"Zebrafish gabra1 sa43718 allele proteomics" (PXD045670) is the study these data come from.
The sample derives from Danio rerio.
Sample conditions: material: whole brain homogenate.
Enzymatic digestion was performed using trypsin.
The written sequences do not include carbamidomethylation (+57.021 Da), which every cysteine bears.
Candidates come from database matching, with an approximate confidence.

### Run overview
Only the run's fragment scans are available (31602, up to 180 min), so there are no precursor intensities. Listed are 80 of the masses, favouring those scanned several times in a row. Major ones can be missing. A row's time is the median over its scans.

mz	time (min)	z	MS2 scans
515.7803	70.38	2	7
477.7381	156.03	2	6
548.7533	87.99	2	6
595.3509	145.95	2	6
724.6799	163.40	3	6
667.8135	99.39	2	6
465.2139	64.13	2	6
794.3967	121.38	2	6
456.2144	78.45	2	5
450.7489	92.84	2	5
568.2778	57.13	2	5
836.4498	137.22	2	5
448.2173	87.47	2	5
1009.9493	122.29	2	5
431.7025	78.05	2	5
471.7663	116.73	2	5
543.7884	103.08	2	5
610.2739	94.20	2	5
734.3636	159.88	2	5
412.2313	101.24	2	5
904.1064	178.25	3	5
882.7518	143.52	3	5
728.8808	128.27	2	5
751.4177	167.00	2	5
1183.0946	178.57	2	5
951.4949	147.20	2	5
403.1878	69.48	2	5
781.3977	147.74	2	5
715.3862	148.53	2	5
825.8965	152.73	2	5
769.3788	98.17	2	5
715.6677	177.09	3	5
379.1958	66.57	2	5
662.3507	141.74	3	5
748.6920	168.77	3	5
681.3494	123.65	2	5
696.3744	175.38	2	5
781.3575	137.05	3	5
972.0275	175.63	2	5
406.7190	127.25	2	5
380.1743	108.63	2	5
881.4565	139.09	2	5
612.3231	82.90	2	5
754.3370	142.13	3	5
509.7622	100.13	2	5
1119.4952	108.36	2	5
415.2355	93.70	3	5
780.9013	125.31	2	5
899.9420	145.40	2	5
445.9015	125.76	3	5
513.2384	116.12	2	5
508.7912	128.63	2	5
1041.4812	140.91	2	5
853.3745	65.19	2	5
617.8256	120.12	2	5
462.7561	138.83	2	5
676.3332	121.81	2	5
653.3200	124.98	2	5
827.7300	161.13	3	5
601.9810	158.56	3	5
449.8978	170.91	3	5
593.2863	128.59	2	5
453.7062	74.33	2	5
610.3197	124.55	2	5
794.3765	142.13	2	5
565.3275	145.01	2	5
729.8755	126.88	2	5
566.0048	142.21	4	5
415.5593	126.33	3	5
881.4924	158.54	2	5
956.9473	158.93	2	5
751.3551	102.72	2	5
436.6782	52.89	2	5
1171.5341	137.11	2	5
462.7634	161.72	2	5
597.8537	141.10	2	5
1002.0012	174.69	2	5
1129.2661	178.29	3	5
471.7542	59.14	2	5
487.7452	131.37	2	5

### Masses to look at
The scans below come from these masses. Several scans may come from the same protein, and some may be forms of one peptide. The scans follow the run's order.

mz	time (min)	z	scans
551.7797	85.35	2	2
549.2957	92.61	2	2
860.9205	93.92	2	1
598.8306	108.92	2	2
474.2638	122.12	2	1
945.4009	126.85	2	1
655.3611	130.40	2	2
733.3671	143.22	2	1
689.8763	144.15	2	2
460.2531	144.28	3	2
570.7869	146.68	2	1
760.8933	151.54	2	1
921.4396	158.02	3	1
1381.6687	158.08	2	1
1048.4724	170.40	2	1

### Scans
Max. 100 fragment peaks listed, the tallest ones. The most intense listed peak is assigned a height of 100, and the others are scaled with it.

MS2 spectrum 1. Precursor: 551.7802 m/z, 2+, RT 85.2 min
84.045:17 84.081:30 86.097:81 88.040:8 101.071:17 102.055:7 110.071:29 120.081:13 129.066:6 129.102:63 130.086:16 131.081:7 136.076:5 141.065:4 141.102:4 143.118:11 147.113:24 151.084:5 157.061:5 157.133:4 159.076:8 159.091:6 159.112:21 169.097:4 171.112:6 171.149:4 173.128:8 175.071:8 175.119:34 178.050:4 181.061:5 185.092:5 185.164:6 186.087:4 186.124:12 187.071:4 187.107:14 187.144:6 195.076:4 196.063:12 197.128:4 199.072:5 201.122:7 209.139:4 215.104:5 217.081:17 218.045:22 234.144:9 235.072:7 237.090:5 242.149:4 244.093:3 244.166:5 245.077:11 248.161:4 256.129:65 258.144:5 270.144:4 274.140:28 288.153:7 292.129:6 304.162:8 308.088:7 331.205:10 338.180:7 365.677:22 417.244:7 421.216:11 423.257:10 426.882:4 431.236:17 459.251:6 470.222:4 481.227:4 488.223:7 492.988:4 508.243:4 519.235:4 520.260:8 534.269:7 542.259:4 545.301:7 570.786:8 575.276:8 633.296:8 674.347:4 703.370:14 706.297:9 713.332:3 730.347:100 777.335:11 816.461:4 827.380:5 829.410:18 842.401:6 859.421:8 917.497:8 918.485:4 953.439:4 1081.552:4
Assignment: SSVVPSDGQAR 0.99
Matched peaks:
- 730.35: y7
- 256.13: b3-H2O
- 175.12: y1
- 274.14: b3
- 365.68: y7²⁺
- 829.41: y8
- 84.05: imm Q-NH3
- 101.07: imm Q
- 431.24: y4
- 633.30: y6
- 175.07: b2
- 88.04: imm D
- 157.06: b2-H2O

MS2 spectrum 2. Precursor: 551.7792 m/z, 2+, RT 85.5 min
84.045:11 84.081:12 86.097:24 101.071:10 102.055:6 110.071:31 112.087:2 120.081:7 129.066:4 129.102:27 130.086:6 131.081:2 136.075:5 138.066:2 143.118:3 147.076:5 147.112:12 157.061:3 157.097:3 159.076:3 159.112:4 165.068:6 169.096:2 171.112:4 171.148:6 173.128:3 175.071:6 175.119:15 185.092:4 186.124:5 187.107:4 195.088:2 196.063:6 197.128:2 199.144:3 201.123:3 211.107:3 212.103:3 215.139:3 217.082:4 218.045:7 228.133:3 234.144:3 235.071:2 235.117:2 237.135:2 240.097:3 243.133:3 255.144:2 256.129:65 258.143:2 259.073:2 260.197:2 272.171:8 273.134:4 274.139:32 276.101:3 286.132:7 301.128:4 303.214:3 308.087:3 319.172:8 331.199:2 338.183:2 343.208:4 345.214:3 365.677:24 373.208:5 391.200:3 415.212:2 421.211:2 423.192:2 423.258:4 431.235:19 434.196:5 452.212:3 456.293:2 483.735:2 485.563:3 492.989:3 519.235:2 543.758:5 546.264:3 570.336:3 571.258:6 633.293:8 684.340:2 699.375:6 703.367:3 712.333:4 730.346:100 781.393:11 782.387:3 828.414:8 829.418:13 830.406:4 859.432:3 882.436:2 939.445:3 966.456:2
Same precursor as scan 1 and at about the same time. The peaks in common include scan 1's b2, b3, y1, y4, y6, y7, y7²⁺ and y8.
Assignment: SSVVPSDGQAR 0.99
Matched peaks:
- 730.35: y7
- 256.13: b3-H2O
- 274.14: b3
- 365.68: y7²⁺
- 431.24: y4
- 175.12: y1
- 829.42: y8
- 84.05: imm Q-NH3
- 101.07: imm Q
- 633.29: y6
- 175.07: b2
- 171.15: VV-CO internal
- 147.08: a2
- 373.21: b4
- 712.33: y7-H2O
- 159.11: SV-CO internal
- 187.11: SV internal
- 185.09: PS internal
- 199.14: VV internal
- 345.21: a4
- 157.06: b2-H2O
- 546.26: y5
- 157.10: PS-CO internal
- 197.13: VP internal
- 112.09: imm R-NH3
- 415.21: y8²⁺
- 169.10: SV-H2O internal
Apparently also in the isolation window: M(ox)QEENLAPR (2+), giving y2 272.17, b2 276.10, y3 343.21, y4 456.29, y5 570.34, y6 699.38

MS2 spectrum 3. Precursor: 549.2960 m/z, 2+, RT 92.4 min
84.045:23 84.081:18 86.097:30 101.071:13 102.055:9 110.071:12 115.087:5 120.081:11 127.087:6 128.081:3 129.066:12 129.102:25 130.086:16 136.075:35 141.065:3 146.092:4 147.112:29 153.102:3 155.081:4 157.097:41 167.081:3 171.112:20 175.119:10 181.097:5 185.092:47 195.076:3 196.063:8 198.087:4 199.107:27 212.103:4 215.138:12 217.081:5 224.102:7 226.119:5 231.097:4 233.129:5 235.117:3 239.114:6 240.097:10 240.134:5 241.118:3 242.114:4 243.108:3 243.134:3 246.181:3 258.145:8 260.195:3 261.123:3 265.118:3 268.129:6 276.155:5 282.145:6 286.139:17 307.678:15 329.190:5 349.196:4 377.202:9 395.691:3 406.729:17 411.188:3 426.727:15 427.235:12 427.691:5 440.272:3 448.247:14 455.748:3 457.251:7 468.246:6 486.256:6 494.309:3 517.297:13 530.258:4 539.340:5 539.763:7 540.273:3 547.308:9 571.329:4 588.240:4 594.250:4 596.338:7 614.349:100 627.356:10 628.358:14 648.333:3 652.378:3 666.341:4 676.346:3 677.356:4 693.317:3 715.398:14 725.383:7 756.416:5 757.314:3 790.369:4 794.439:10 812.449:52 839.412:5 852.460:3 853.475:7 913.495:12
Assignment: SPTPTPPSSVK 0.99
Matched peaks:
- 614.35: y6
- 812.45: y8
- 185.09: b2
- 157.10: a2
- 147.11: y1
- 199.11: PT internal
- 129.10: y1-H2O
- 171.11: PT-CO internal
- 84.08: imm K-NH3
- 286.14: b3
- 406.73: y8²⁺
- 130.09: y1-NH3
- 307.68: y6²⁺
- 715.40: y7
- 448.25: y9-H2O²⁺
- 517.30: y5
- 913.50: y9
- 794.44: y8-H2O
- 258.15: a3
- 596.34: y6-H2O
- 457.25: y9²⁺
- 268.13: b3-H2O
- 468.25: PPSSV internal
- 282.15: PPS internal
- 181.10: PT-H2O internal
- 349.20: y7-H2O²⁺
- 246.18: y2
- 167.08: b2-H2O

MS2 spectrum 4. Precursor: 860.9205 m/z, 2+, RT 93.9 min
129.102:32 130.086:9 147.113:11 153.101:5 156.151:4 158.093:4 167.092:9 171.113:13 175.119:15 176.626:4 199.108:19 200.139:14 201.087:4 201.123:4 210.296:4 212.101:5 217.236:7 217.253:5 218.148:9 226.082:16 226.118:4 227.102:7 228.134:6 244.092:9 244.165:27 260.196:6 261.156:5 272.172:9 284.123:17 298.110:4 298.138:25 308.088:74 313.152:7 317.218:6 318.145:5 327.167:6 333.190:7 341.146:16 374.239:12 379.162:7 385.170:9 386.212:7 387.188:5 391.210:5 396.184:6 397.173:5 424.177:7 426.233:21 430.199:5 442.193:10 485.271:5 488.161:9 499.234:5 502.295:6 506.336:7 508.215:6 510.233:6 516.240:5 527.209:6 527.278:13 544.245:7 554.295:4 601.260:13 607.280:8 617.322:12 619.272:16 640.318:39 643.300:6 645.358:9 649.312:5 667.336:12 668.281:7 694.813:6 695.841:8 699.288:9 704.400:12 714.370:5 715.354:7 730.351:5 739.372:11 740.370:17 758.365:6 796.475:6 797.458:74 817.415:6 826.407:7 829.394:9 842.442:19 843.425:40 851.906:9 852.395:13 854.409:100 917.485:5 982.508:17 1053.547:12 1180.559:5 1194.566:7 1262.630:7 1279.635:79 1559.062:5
Assignment: (ac)-SNPTPEAKPGNAENPR 0.99
Matched peaks:
- 854.41: y8
- 1279.64: y12
- 640.32: y12²⁺
- 298.14: PEA internal
- 426.23: PEAK internal
- 982.51: y9
- 226.08: b2-H2O
- 341.15: b3
- 175.12: y1
- 527.28: y10²⁺
- 852.40: parent-NH3²⁺
- 1053.55: y10
- 739.37: y14²⁺
- 442.19: b4
- 272.17: y2
- 851.91: parent-H2O²⁺
- 244.09: b2
- 313.15: a3
- 386.21: y3
- 668.28: b6
- 424.18: b4-H2O
- 158.09: y1-NH3

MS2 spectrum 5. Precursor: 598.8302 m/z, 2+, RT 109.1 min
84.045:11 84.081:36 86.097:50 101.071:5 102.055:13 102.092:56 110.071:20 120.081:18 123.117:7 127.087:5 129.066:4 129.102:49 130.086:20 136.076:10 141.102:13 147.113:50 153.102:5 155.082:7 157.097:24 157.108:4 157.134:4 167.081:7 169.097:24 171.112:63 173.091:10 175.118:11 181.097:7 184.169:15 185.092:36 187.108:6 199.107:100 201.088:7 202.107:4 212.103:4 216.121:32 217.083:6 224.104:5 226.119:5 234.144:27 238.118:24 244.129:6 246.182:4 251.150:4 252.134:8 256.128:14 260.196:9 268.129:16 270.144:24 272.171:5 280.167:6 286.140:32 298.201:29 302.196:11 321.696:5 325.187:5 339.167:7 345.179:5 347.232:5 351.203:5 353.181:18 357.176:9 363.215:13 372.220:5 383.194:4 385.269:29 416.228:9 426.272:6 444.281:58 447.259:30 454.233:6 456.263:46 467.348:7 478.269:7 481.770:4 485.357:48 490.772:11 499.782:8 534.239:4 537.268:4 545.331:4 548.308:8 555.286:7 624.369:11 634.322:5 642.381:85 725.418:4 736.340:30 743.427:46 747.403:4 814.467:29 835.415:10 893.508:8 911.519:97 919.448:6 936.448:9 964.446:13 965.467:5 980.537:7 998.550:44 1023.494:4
Assignment: TPSPATPTPSIK 0.99
Matched peaks:
- 199.11: b2
- 911.52: y9
- 642.38: y6
- 171.11: a2
- 444.28: y4
- 147.11: y1
- 86.10: imm L/I
- 129.10: y1-H2O
- 743.43: y7
- 456.26: y9²⁺
- 998.55: y10
- 84.08: imm K-NH3
- 185.09: PS internal
- 286.14: b3
- 447.26: y9-H2O²⁺
- 814.47: y8
- 270.14: PAT internal
- 169.10: PA internal
- 157.10: PS-CO internal
- 238.12: SPA-H2O internal
- 130.09: y1-NH3
- 353.18: PSPA internal
- 268.13: b3-H2O
- 256.13: SPA internal
- 141.10: PA-CO internal
- 363.22: y7-H2O²⁺
- 624.37: y6-H2O
- 490.77: y10-H2O²⁺
- 173.09: AT internal
- 260.20: y2
- 357.18: SPAT internal
- 893.51: y9-H2O
- 548.31: y11²⁺
- 499.78: y10²⁺
- 252.13: PAT-H2O internal
- 181.10: b2-H2O
- 155.08: AT-H2O internal
- 980.54: y10-H2O
- 555.29: b6
- 167.08: PS-H2O internal
- 454.23: b5
- 426.27: y4-H2O
- 919.45: b10-H2O
- 321.70: y6²⁺
- 347.23: y3
- 372.22: y7²⁺
- 634.32: b7-H2O
- 545.33: y5
- 537.27: b6-H2O
- 725.42: y7-H2O
- 383.19: b4

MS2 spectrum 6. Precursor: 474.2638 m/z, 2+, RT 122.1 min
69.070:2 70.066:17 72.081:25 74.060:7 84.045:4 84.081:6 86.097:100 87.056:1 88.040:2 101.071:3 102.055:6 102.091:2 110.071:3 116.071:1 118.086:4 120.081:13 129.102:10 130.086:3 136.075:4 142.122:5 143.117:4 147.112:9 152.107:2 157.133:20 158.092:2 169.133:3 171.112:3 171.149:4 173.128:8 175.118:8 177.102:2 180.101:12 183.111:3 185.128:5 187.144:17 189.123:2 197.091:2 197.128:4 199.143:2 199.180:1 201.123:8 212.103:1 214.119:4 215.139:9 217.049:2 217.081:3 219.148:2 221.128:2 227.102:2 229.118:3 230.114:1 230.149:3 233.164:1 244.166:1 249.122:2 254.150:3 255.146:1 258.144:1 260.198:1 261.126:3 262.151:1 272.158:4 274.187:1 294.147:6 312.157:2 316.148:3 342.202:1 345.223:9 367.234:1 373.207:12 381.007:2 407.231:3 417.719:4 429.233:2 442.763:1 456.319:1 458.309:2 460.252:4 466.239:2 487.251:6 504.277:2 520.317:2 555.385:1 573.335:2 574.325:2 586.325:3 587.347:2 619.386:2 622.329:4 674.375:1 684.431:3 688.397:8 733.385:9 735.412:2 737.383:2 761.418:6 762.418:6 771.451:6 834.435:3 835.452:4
Assignment: LTFVNPEK 0.99
Matched peaks:
- 86.10: imm L/I
- 72.08: imm V
- 70.07: imm P
- 187.14: a2
- 120.08: imm F
- 373.21: y3
- 129.10: y1-H2O
- 733.39: y6
- 147.11: y1
- 215.14: b2
- 74.06: imm T
- 102.06: imm E
- 487.25: y4
- 84.08: imm K-NH3
- 84.05: imm E-H2O
- 214.12: VN internal
- 417.72: y7²⁺
- 197.13: b2-H2O
- 586.33: y5
- 834.44: y7
- 130.09: y1-NH3
- 227.10: PE internal
- 221.13: TF-CO internal
- 249.12: TF internal
- 212.10: NP internal
- 87.06: imm N
- 258.14: y2-H2O
Apparently also in the isolation window: ISEVLLM(ox)K (2+), giving b2 201.12, y2 294.15, y3 407.23, b4 429.23, y4 520.32, y5 619.39, y7 835.45

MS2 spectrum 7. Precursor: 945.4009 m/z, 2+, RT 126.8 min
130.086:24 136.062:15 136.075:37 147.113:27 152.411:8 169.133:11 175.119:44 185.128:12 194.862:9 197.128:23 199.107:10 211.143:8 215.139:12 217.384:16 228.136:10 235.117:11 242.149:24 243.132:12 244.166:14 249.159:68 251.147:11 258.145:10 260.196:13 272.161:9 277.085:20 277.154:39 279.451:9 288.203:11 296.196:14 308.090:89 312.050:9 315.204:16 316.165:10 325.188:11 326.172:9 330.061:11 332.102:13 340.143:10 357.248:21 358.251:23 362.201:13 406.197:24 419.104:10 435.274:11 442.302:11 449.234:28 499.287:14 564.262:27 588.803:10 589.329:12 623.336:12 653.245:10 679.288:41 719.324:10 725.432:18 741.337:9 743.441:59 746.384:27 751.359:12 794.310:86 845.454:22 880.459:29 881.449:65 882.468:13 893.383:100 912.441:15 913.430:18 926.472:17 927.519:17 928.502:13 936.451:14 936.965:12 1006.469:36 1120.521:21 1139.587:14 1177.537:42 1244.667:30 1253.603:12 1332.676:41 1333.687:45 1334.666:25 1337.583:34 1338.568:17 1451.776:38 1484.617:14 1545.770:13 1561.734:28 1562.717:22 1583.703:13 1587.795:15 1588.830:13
Assignment: YLEM(ox)CGNIVDDDSSQK 0.99
Matched peaks:
- 893.38: y8
- 794.31: y7
- 249.16: a2
- 1177.54: y11
- 679.29: y6
- 277.15: b2
- 136.08: imm Y
- 1006.47: y9
- 1337.58: y12
- 449.23: y4
- 564.26: y5
- 147.11: y1
- 406.20: b3
- 130.09: y1-NH3
- 1120.52: y10
- 1484.62: y13
- 362.20: y3
- 332.10: CGN internal
- 258.15: y2-NH3

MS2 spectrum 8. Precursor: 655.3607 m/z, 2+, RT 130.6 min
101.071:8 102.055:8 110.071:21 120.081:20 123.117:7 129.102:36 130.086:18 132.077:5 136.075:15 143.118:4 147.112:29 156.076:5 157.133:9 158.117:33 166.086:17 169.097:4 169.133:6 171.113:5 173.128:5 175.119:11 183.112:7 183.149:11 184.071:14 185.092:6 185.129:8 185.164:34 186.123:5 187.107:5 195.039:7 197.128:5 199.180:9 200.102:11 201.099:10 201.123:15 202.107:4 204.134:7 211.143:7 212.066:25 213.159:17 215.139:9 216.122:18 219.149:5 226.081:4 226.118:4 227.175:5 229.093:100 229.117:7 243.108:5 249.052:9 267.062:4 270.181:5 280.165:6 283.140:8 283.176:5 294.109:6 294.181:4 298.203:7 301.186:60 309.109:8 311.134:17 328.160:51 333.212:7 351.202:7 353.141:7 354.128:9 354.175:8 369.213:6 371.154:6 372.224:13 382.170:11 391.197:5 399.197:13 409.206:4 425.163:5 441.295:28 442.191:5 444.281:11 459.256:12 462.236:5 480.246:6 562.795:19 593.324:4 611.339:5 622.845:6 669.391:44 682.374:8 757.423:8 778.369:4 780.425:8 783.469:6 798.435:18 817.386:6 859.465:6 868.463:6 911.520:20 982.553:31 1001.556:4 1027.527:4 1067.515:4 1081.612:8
Assignment: NNVAIEPLSAPGK 0.99
Matched peaks:
- 229.09: b2
- 301.19: y3
- 328.16: b3
- 669.39: y7
- 129.10: y1-H2O
- 982.55: y10
- 147.11: y1
- 212.07: b2-NH3
- 911.52: y9
- 798.44: y8
- 130.09: y1-NH3
- 311.13: b3-NH3
- 201.12: LS internal
- 372.22: y4
- 399.20: b4
- 459.26: y5
- 183.15: PL-CO internal
- 382.17: b4-NH3
- 201.10: a2
- 157.13: AI-CO internal
- 780.43: y8-H2O
- 185.13: AI internal
- 102.06: imm E
- 211.14: PL internal
- 183.11: LS-H2O internal
- 204.13: y2
- 369.21: PLSA internal
- 186.12: y2-H2O
- 173.13: LS-CO internal
- 283.18: y3-H2O
- 187.11: y2-NH3
- 171.11: VA internal
- 169.10: AP internal
- 143.12: VA-CO internal
- 226.12: APG internal

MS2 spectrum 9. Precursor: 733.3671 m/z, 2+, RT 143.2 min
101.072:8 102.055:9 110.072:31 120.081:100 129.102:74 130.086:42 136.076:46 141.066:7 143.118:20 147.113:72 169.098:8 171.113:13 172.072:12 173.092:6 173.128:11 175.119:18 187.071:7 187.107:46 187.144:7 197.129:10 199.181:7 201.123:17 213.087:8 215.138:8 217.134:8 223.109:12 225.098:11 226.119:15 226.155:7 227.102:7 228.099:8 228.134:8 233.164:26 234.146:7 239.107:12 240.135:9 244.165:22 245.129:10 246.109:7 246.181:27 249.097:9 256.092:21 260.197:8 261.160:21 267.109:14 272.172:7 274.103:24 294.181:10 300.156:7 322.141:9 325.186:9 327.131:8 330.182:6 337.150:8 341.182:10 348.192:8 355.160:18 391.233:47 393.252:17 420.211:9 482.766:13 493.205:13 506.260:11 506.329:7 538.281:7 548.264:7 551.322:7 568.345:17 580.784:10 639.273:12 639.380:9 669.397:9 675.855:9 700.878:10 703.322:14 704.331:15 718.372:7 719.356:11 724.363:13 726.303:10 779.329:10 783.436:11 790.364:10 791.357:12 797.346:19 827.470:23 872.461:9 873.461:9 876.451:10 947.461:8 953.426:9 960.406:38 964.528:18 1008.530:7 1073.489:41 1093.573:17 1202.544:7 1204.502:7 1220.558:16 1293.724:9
Assignment: DGTVEHSAYLFVK 0.99
Matched peaks:
- 120.08: imm F
- 129.10: y1-H2O
- 147.11: y1
- 136.08: imm Y
- 130.09: y1-NH3
- 1073.49: b10
- 960.41: b9
- 110.07: imm H
- 246.18: y2
- 233.16: LF-CO internal
- 274.10: b3
- 827.47: y7
- 256.09: b3-H2O
- 261.16: LF internal
- 797.35: b8
- 355.16: b4-H2O
- 964.53: y8
- 201.12: TV internal
- 393.25: y3
- 1093.57: y9
- 1220.56: b11
- 267.11: EH internal
- 724.36: parent-H2O²⁺
- 482.77: y8²⁺
- 639.27: b6
- 173.13: TV-CO internal
- 225.10: HS internal
- 726.30: b7
- 779.33: b8-H2O
- 675.86: y12²⁺
- 249.10: EH-H2O internal
- 322.14: SAY internal
- 102.06: imm E
- 669.40: y5
- 348.19: AYL internal
- 1202.54: b11-H2O
- 246.11: a3
- 538.28: y9-H2O²⁺
- 506.33: y4

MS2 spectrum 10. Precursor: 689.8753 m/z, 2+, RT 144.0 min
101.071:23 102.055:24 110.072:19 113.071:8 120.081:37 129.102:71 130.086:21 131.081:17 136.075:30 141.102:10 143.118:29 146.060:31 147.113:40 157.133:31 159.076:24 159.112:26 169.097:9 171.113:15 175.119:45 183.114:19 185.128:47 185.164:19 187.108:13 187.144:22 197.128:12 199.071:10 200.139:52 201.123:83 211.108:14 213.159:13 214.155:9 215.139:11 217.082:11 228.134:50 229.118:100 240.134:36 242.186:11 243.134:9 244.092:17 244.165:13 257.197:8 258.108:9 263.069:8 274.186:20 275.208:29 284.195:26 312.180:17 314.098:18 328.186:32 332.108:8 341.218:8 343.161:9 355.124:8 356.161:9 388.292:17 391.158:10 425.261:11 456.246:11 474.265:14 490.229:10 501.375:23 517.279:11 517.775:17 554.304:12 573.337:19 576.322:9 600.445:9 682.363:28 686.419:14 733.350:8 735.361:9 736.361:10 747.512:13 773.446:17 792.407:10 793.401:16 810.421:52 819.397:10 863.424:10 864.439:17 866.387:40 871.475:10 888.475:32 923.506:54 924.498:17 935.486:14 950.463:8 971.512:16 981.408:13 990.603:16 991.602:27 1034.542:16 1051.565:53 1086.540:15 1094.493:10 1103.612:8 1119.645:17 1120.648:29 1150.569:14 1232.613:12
Assignment: DLVQIQQELHR 0.99
Matched peaks:
- 229.12: b2
- 201.12: a2
- 923.51: y7
- 1051.57: y8
- 810.42: y6
- 175.12: y1
- 328.19: b3
- 682.36: y5
- 102.06: imm E
- 101.07: imm Q
- 110.07: imm H
- 517.78: y8-NH3²⁺
- 312.18: y2
- 1034.54: y8-NH3
- 793.40: y6-NH3
- 211.11: b2-H2O
- 554.30: y4
- 425.26: y3
- 517.28: y8-H2O²⁺
- 456.25: b4
- 792.41: y6-H2O
- 341.22: LVQ internal
Apparently also in the isolation window: ASVENEFVLLKK (2+), giving y1 147.11, b2 159.08, y2 275.21, y3 388.29, y4 501.38, y5 600.45, y6 747.51, y8 990.60, y9 1119.65

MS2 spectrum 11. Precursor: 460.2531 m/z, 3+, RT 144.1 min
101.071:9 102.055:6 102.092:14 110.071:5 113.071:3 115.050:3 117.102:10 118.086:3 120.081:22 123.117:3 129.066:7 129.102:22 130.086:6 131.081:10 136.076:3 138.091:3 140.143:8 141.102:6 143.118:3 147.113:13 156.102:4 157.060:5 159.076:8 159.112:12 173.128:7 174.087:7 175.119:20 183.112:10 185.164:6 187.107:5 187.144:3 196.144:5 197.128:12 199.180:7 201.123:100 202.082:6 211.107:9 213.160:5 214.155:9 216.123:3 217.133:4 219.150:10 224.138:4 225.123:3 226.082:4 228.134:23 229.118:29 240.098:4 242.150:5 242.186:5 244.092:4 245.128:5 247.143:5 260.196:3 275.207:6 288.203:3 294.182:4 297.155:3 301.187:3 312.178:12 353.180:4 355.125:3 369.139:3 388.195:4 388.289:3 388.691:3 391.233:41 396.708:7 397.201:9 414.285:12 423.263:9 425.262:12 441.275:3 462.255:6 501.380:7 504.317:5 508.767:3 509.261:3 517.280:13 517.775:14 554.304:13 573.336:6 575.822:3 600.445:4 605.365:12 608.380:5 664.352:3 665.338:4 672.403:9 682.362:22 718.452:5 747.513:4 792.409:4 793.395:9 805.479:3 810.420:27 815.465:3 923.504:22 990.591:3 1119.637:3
Same neutral mass as scan 10, at another charge and at about the same time. The peaks in common include scan 10's b2, y1, y2, y3, y4, y5, y6 and y7.
Assignment: DLVQIQQELHR 0.99
Matched peaks:
- 201.12: a2
- 229.12: b2
- 810.42: y6
- 923.50: y7
- 682.36: y5
- 175.12: y1
- 517.78: y8-NH3²⁺
- 517.28: y8-H2O²⁺
- 554.30: y4
- 425.26: y3
- 312.18: y2
- 793.40: y6-NH3
- 397.20: y6-NH3²⁺
- 101.07: imm Q
- 211.11: b2-H2O
- 396.71: y6-H2O²⁺
- 102.06: imm E
- 462.26: y7²⁺
- 110.07: imm H
- 665.34: y5-NH3
- 792.41: y6-H2O
- 575.82: y9²⁺
- 664.35: y5-H2O
Apparently also in the isolation window: ASVENEFVLLKK (3+), giving y1 147.11, b2 159.08, y2 275.21, y3 388.29, y5 600.45, y6 747.51, y8 990.59, y9 1119.64

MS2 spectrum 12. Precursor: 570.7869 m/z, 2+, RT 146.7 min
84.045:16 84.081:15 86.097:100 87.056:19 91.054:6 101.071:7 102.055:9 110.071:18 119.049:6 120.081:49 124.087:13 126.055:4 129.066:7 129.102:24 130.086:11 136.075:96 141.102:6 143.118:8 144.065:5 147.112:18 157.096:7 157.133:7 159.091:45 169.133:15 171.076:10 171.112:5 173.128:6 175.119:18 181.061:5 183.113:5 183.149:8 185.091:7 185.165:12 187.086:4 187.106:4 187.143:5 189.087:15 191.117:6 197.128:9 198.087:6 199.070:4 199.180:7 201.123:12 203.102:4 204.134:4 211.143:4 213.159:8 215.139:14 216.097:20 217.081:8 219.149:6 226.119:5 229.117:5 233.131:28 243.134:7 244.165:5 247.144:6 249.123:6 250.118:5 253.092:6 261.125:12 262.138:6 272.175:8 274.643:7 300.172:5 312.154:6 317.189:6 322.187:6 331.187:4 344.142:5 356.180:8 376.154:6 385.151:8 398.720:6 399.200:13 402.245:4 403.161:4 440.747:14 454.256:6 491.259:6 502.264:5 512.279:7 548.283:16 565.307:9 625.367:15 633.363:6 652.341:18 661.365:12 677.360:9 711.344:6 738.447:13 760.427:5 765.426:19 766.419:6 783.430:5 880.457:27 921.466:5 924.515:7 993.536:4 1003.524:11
Assignment: M(ox)LDLSYNIR 0.90
Matched peaks:
- 86.10: imm L/I
- 136.08: imm Y
- 233.13: a2
- 880.46: y7
- 765.43: y6
- 87.06: imm N
- 652.34: y5
- 175.12: y1
- 548.28: y4-NH3
- 261.13: b2
- 197.13: b2-CH4SO
- 565.31: y4
- 274.64: y4-NH3²⁺
- 312.15: b3-CH4SO
- 376.15: b3
- 402.25: y3
- 993.54: y8
Apparently also in the isolation window: DTWLIIHDK (2+), giving y1 147.11, b2 217.08, y2 262.14, y3 399.20, b3 403.16, y4 512.28, y5 625.37, y6 738.45

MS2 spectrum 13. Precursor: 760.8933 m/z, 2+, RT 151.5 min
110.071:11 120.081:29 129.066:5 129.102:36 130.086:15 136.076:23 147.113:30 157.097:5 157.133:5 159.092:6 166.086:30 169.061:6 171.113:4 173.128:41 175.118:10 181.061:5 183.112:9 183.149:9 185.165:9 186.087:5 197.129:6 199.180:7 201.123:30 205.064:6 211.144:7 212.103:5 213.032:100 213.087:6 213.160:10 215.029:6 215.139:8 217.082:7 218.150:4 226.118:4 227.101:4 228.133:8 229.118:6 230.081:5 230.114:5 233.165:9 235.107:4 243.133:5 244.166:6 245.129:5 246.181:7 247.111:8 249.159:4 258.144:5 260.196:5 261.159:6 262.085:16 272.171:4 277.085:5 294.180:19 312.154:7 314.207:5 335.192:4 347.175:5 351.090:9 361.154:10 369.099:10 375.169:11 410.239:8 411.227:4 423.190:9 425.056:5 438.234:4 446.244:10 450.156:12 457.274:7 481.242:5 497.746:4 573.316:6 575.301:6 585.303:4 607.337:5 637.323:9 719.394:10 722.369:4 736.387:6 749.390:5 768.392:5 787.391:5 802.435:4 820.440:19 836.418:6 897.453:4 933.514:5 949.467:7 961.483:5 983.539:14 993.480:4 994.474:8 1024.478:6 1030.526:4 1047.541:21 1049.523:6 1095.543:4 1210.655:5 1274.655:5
Assignment: VM(ox)GGLPDVVTIM(ox)EK 0.90
Matched peaks:
- 129.10: y1-H2O
- 147.11: y1
- 1047.54: y9
- 130.09: y1-NH3
- 983.54: y9-CH4SO
- 361.15: b4
- 183.11: b2-CH4SO
- 637.32: y5
- 423.19: y3
- 247.11: b2
- 410.24: b5-CH4SO
- 736.39: y6
- 1274.66: y12
- 258.14: y2-H2O

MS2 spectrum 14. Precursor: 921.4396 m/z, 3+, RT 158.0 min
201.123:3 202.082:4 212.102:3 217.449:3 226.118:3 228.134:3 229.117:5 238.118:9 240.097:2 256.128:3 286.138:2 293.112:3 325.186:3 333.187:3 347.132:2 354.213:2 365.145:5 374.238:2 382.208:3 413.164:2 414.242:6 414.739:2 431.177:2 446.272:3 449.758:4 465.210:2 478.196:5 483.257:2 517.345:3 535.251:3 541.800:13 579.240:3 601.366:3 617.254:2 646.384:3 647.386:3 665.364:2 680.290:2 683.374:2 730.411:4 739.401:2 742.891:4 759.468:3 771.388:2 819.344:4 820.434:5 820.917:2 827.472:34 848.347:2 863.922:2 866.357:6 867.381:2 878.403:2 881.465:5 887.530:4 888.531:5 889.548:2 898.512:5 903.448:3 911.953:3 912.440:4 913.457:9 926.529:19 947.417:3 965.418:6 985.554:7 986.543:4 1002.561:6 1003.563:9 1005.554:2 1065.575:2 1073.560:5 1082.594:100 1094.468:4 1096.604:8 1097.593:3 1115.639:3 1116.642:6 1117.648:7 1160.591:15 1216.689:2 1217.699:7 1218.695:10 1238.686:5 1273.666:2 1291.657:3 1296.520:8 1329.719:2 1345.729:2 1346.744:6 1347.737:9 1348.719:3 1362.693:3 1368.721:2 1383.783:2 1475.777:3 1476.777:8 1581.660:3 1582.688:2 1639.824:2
Assignment: M(ox)SSGVTTGEVESDVEGVPSAPGQVIASR 0.99
Matched peaks:
- 1082.59: y11
- 827.47: y8
- 541.80: y11²⁺
- 238.12: PSA-H2O internal
- 1296.52: b13
- 985.55: y10
- 866.36: b9
- 414.24: y8²⁺
- 965.42: b10
- 229.12: EV internal
- 478.20: b5
- 898.51: y9
- 1238.69: y13
- 449.76: y9²⁺
- 1094.47: b11
- 730.41: y7
- 201.12: VT internal
- 382.21: PGQV internal
- 256.13: PSA internal
- 579.24: b6
- 228.13: QV internal
- 947.42: b10-H2O
- 446.27: y4
- 333.19: y3
- 1581.66: b16
- 226.12: APG internal
- 848.35: b9-H2O
- 1065.58: y11-NH3
- 680.29: b7
- 286.14: GEV internal
- 431.18: VESD internal
Apparently also in the isolation window: NSYEETLDQLETLKR (2+), giving b2 202.08, b3 365.15, y4 517.35, y5 646.38, y6 759.47, y7 887.53, y8 1002.56, y9 1115.64, y10 1216.69, y11 1345.73

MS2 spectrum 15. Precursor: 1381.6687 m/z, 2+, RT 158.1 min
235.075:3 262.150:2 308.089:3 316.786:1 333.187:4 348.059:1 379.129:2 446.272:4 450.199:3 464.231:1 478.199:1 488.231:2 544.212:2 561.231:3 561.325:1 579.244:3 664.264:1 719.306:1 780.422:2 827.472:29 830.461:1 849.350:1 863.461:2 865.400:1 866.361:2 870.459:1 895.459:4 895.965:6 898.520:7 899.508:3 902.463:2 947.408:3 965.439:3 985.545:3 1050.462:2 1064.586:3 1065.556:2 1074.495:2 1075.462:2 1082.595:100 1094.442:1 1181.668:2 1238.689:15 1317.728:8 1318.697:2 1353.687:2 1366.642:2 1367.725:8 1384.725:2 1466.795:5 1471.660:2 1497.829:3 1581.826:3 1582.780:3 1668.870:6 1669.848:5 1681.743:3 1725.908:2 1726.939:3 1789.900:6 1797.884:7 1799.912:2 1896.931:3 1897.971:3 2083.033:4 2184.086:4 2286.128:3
The same neutral mass as scan 14, in a different charge state and at about the same time. Recurring here: that scan's b10, y3, y4, y8, y9, y10, y11 and y13.
Assignment: M(ox)SSGVTTGEVESDVEGVPSAPGQVIASR 0.99
Matched peaks:
- 1082.60: y11
- 827.47: y8
- 1238.69: y13
- 1367.73: y14
- 1797.88: y18
- 898.52: y9
- 1668.87: y17
- 1466.80: y15
- 333.19: y3
- 446.27: y4
- 2184.09: y22
- 2083.03: y21
- 579.24: b6
- 1581.83: y16
- 947.41: b10-H2O
- 985.55: y10
- 561.23: b6-H2O
- 965.44: b10
- 235.08: b2
- 1064.59: y11-H2O
- 262.15: y2
- 1065.56: y11-NH3
- 1181.67: y12
- 379.13: b4
- 866.36: b9
- 478.20: b5
- 719.31: b8-H2O

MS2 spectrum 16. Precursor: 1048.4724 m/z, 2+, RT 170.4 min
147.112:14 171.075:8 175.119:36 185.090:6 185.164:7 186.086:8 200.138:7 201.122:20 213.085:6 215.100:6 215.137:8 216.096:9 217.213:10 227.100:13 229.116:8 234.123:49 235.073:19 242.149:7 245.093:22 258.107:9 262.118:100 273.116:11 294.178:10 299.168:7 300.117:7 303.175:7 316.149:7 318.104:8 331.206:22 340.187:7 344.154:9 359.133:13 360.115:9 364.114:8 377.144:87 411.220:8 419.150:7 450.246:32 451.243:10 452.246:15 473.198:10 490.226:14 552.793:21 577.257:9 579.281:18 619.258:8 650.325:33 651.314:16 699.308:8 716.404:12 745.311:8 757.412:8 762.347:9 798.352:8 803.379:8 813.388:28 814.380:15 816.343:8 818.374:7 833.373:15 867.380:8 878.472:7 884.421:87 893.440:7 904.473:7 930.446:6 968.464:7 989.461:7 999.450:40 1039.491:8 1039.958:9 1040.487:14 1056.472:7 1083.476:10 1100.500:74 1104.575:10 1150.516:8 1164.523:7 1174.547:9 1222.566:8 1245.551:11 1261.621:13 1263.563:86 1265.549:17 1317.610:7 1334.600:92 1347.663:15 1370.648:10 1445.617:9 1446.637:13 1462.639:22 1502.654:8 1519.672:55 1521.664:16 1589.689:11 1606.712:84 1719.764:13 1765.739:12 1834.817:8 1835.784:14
Assignment: NFDLSGQAYTDAYAEFQR 0.99
Matched peaks:
- 262.12: b2
- 1334.60: y11
- 884.42: y7
- 377.14: b3
- 1263.56: y10
- 1606.71: y14
- 1100.50: y9
- 1519.67: y13
- 234.12: a2
- 999.45: y8
- 175.12: y1
- 650.33: y5
- 450.25: y3
- 813.39: y6
- 245.09: b2-NH3
- 1462.64: y12
- 201.12: LS internal
- 579.28: y4
- 1265.55: b12-H2O
- 833.37: b8
- 490.23: b4
- 1719.76: y15
- 1446.64: b13
- 359.13: b3-H2O
- 1589.69: y14-NH3
- 273.12: SGQ internal
- 1245.55: y10-H2O
- 473.20: b4-NH3
- 1083.48: y9-NH3
- 1445.62: y12-NH3
- 360.12: b3-NH3
- 762.35: b7
- 344.15: SGQA internal
- 577.26: b5
- 1039.96: parent-NH3²⁺
- 1834.82: y16
- 745.31: b7-NH3
- 186.09: GQ internal
- 816.34: b8-NH3
- 229.12: DL internal
- 1502.65: y13-NH3
- 316.15: DLS internal
- 303.18: y2

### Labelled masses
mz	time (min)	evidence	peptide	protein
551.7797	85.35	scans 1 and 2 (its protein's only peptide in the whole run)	SSVVPSDGQAR	ssbp3b (rests on one peptide)
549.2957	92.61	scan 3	SPTPTPPSSVK	myom2a
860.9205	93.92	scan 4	(ac)-SNPTPEAKPGNAENPR	ppid
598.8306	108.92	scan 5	TPSPATPTPSIK	myom2a
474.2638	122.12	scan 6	LTFVNPEK	myom2a
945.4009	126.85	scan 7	YLEM(ox)CGNIVDDDSSQK	ppid
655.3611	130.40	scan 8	NNVAIEPLSAPGK	myom2a
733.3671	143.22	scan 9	DGTVEHSAYLFVK	myom2a
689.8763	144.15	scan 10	DLVQIQQELHR	myom2a
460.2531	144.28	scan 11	DLVQIQQELHR	myom2a
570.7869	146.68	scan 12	M(ox)LDLSYNIR	myom2a
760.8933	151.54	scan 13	VM(ox)GGLPDVVTIM(ox)EK	myom2a
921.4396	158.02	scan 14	M(ox)SSGVTTGEVESDVEGVPSAPGQVIASR	myom2a
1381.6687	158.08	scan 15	M(ox)SSGVTTGEVESDVEGVPSAPGQVIASR	myom2a
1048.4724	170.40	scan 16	NFDLSGQAYTDAYAEFQR	myom2a

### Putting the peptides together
- Scans 3, 5, 6, 8, 9, 10, 11, 12, 13, 14, 15 and 16: 10 peptides of Uncharacterized protein isoform X3 (myom2a, A0AC58GPH4). These scans cover residues 76-86, 158-170, 325-337, 435-462, 808-815, 845-853, 1156-1173, 1187-1200 and 1310-1332 of its 1366 residues.
- Scans 4 and 7: 2 peptides of Peptidyl-prolyl cis-trans isomerase D (ppid, Q6IQL7). These scans cover residues 2-17 and 252-267 of its 371 residues.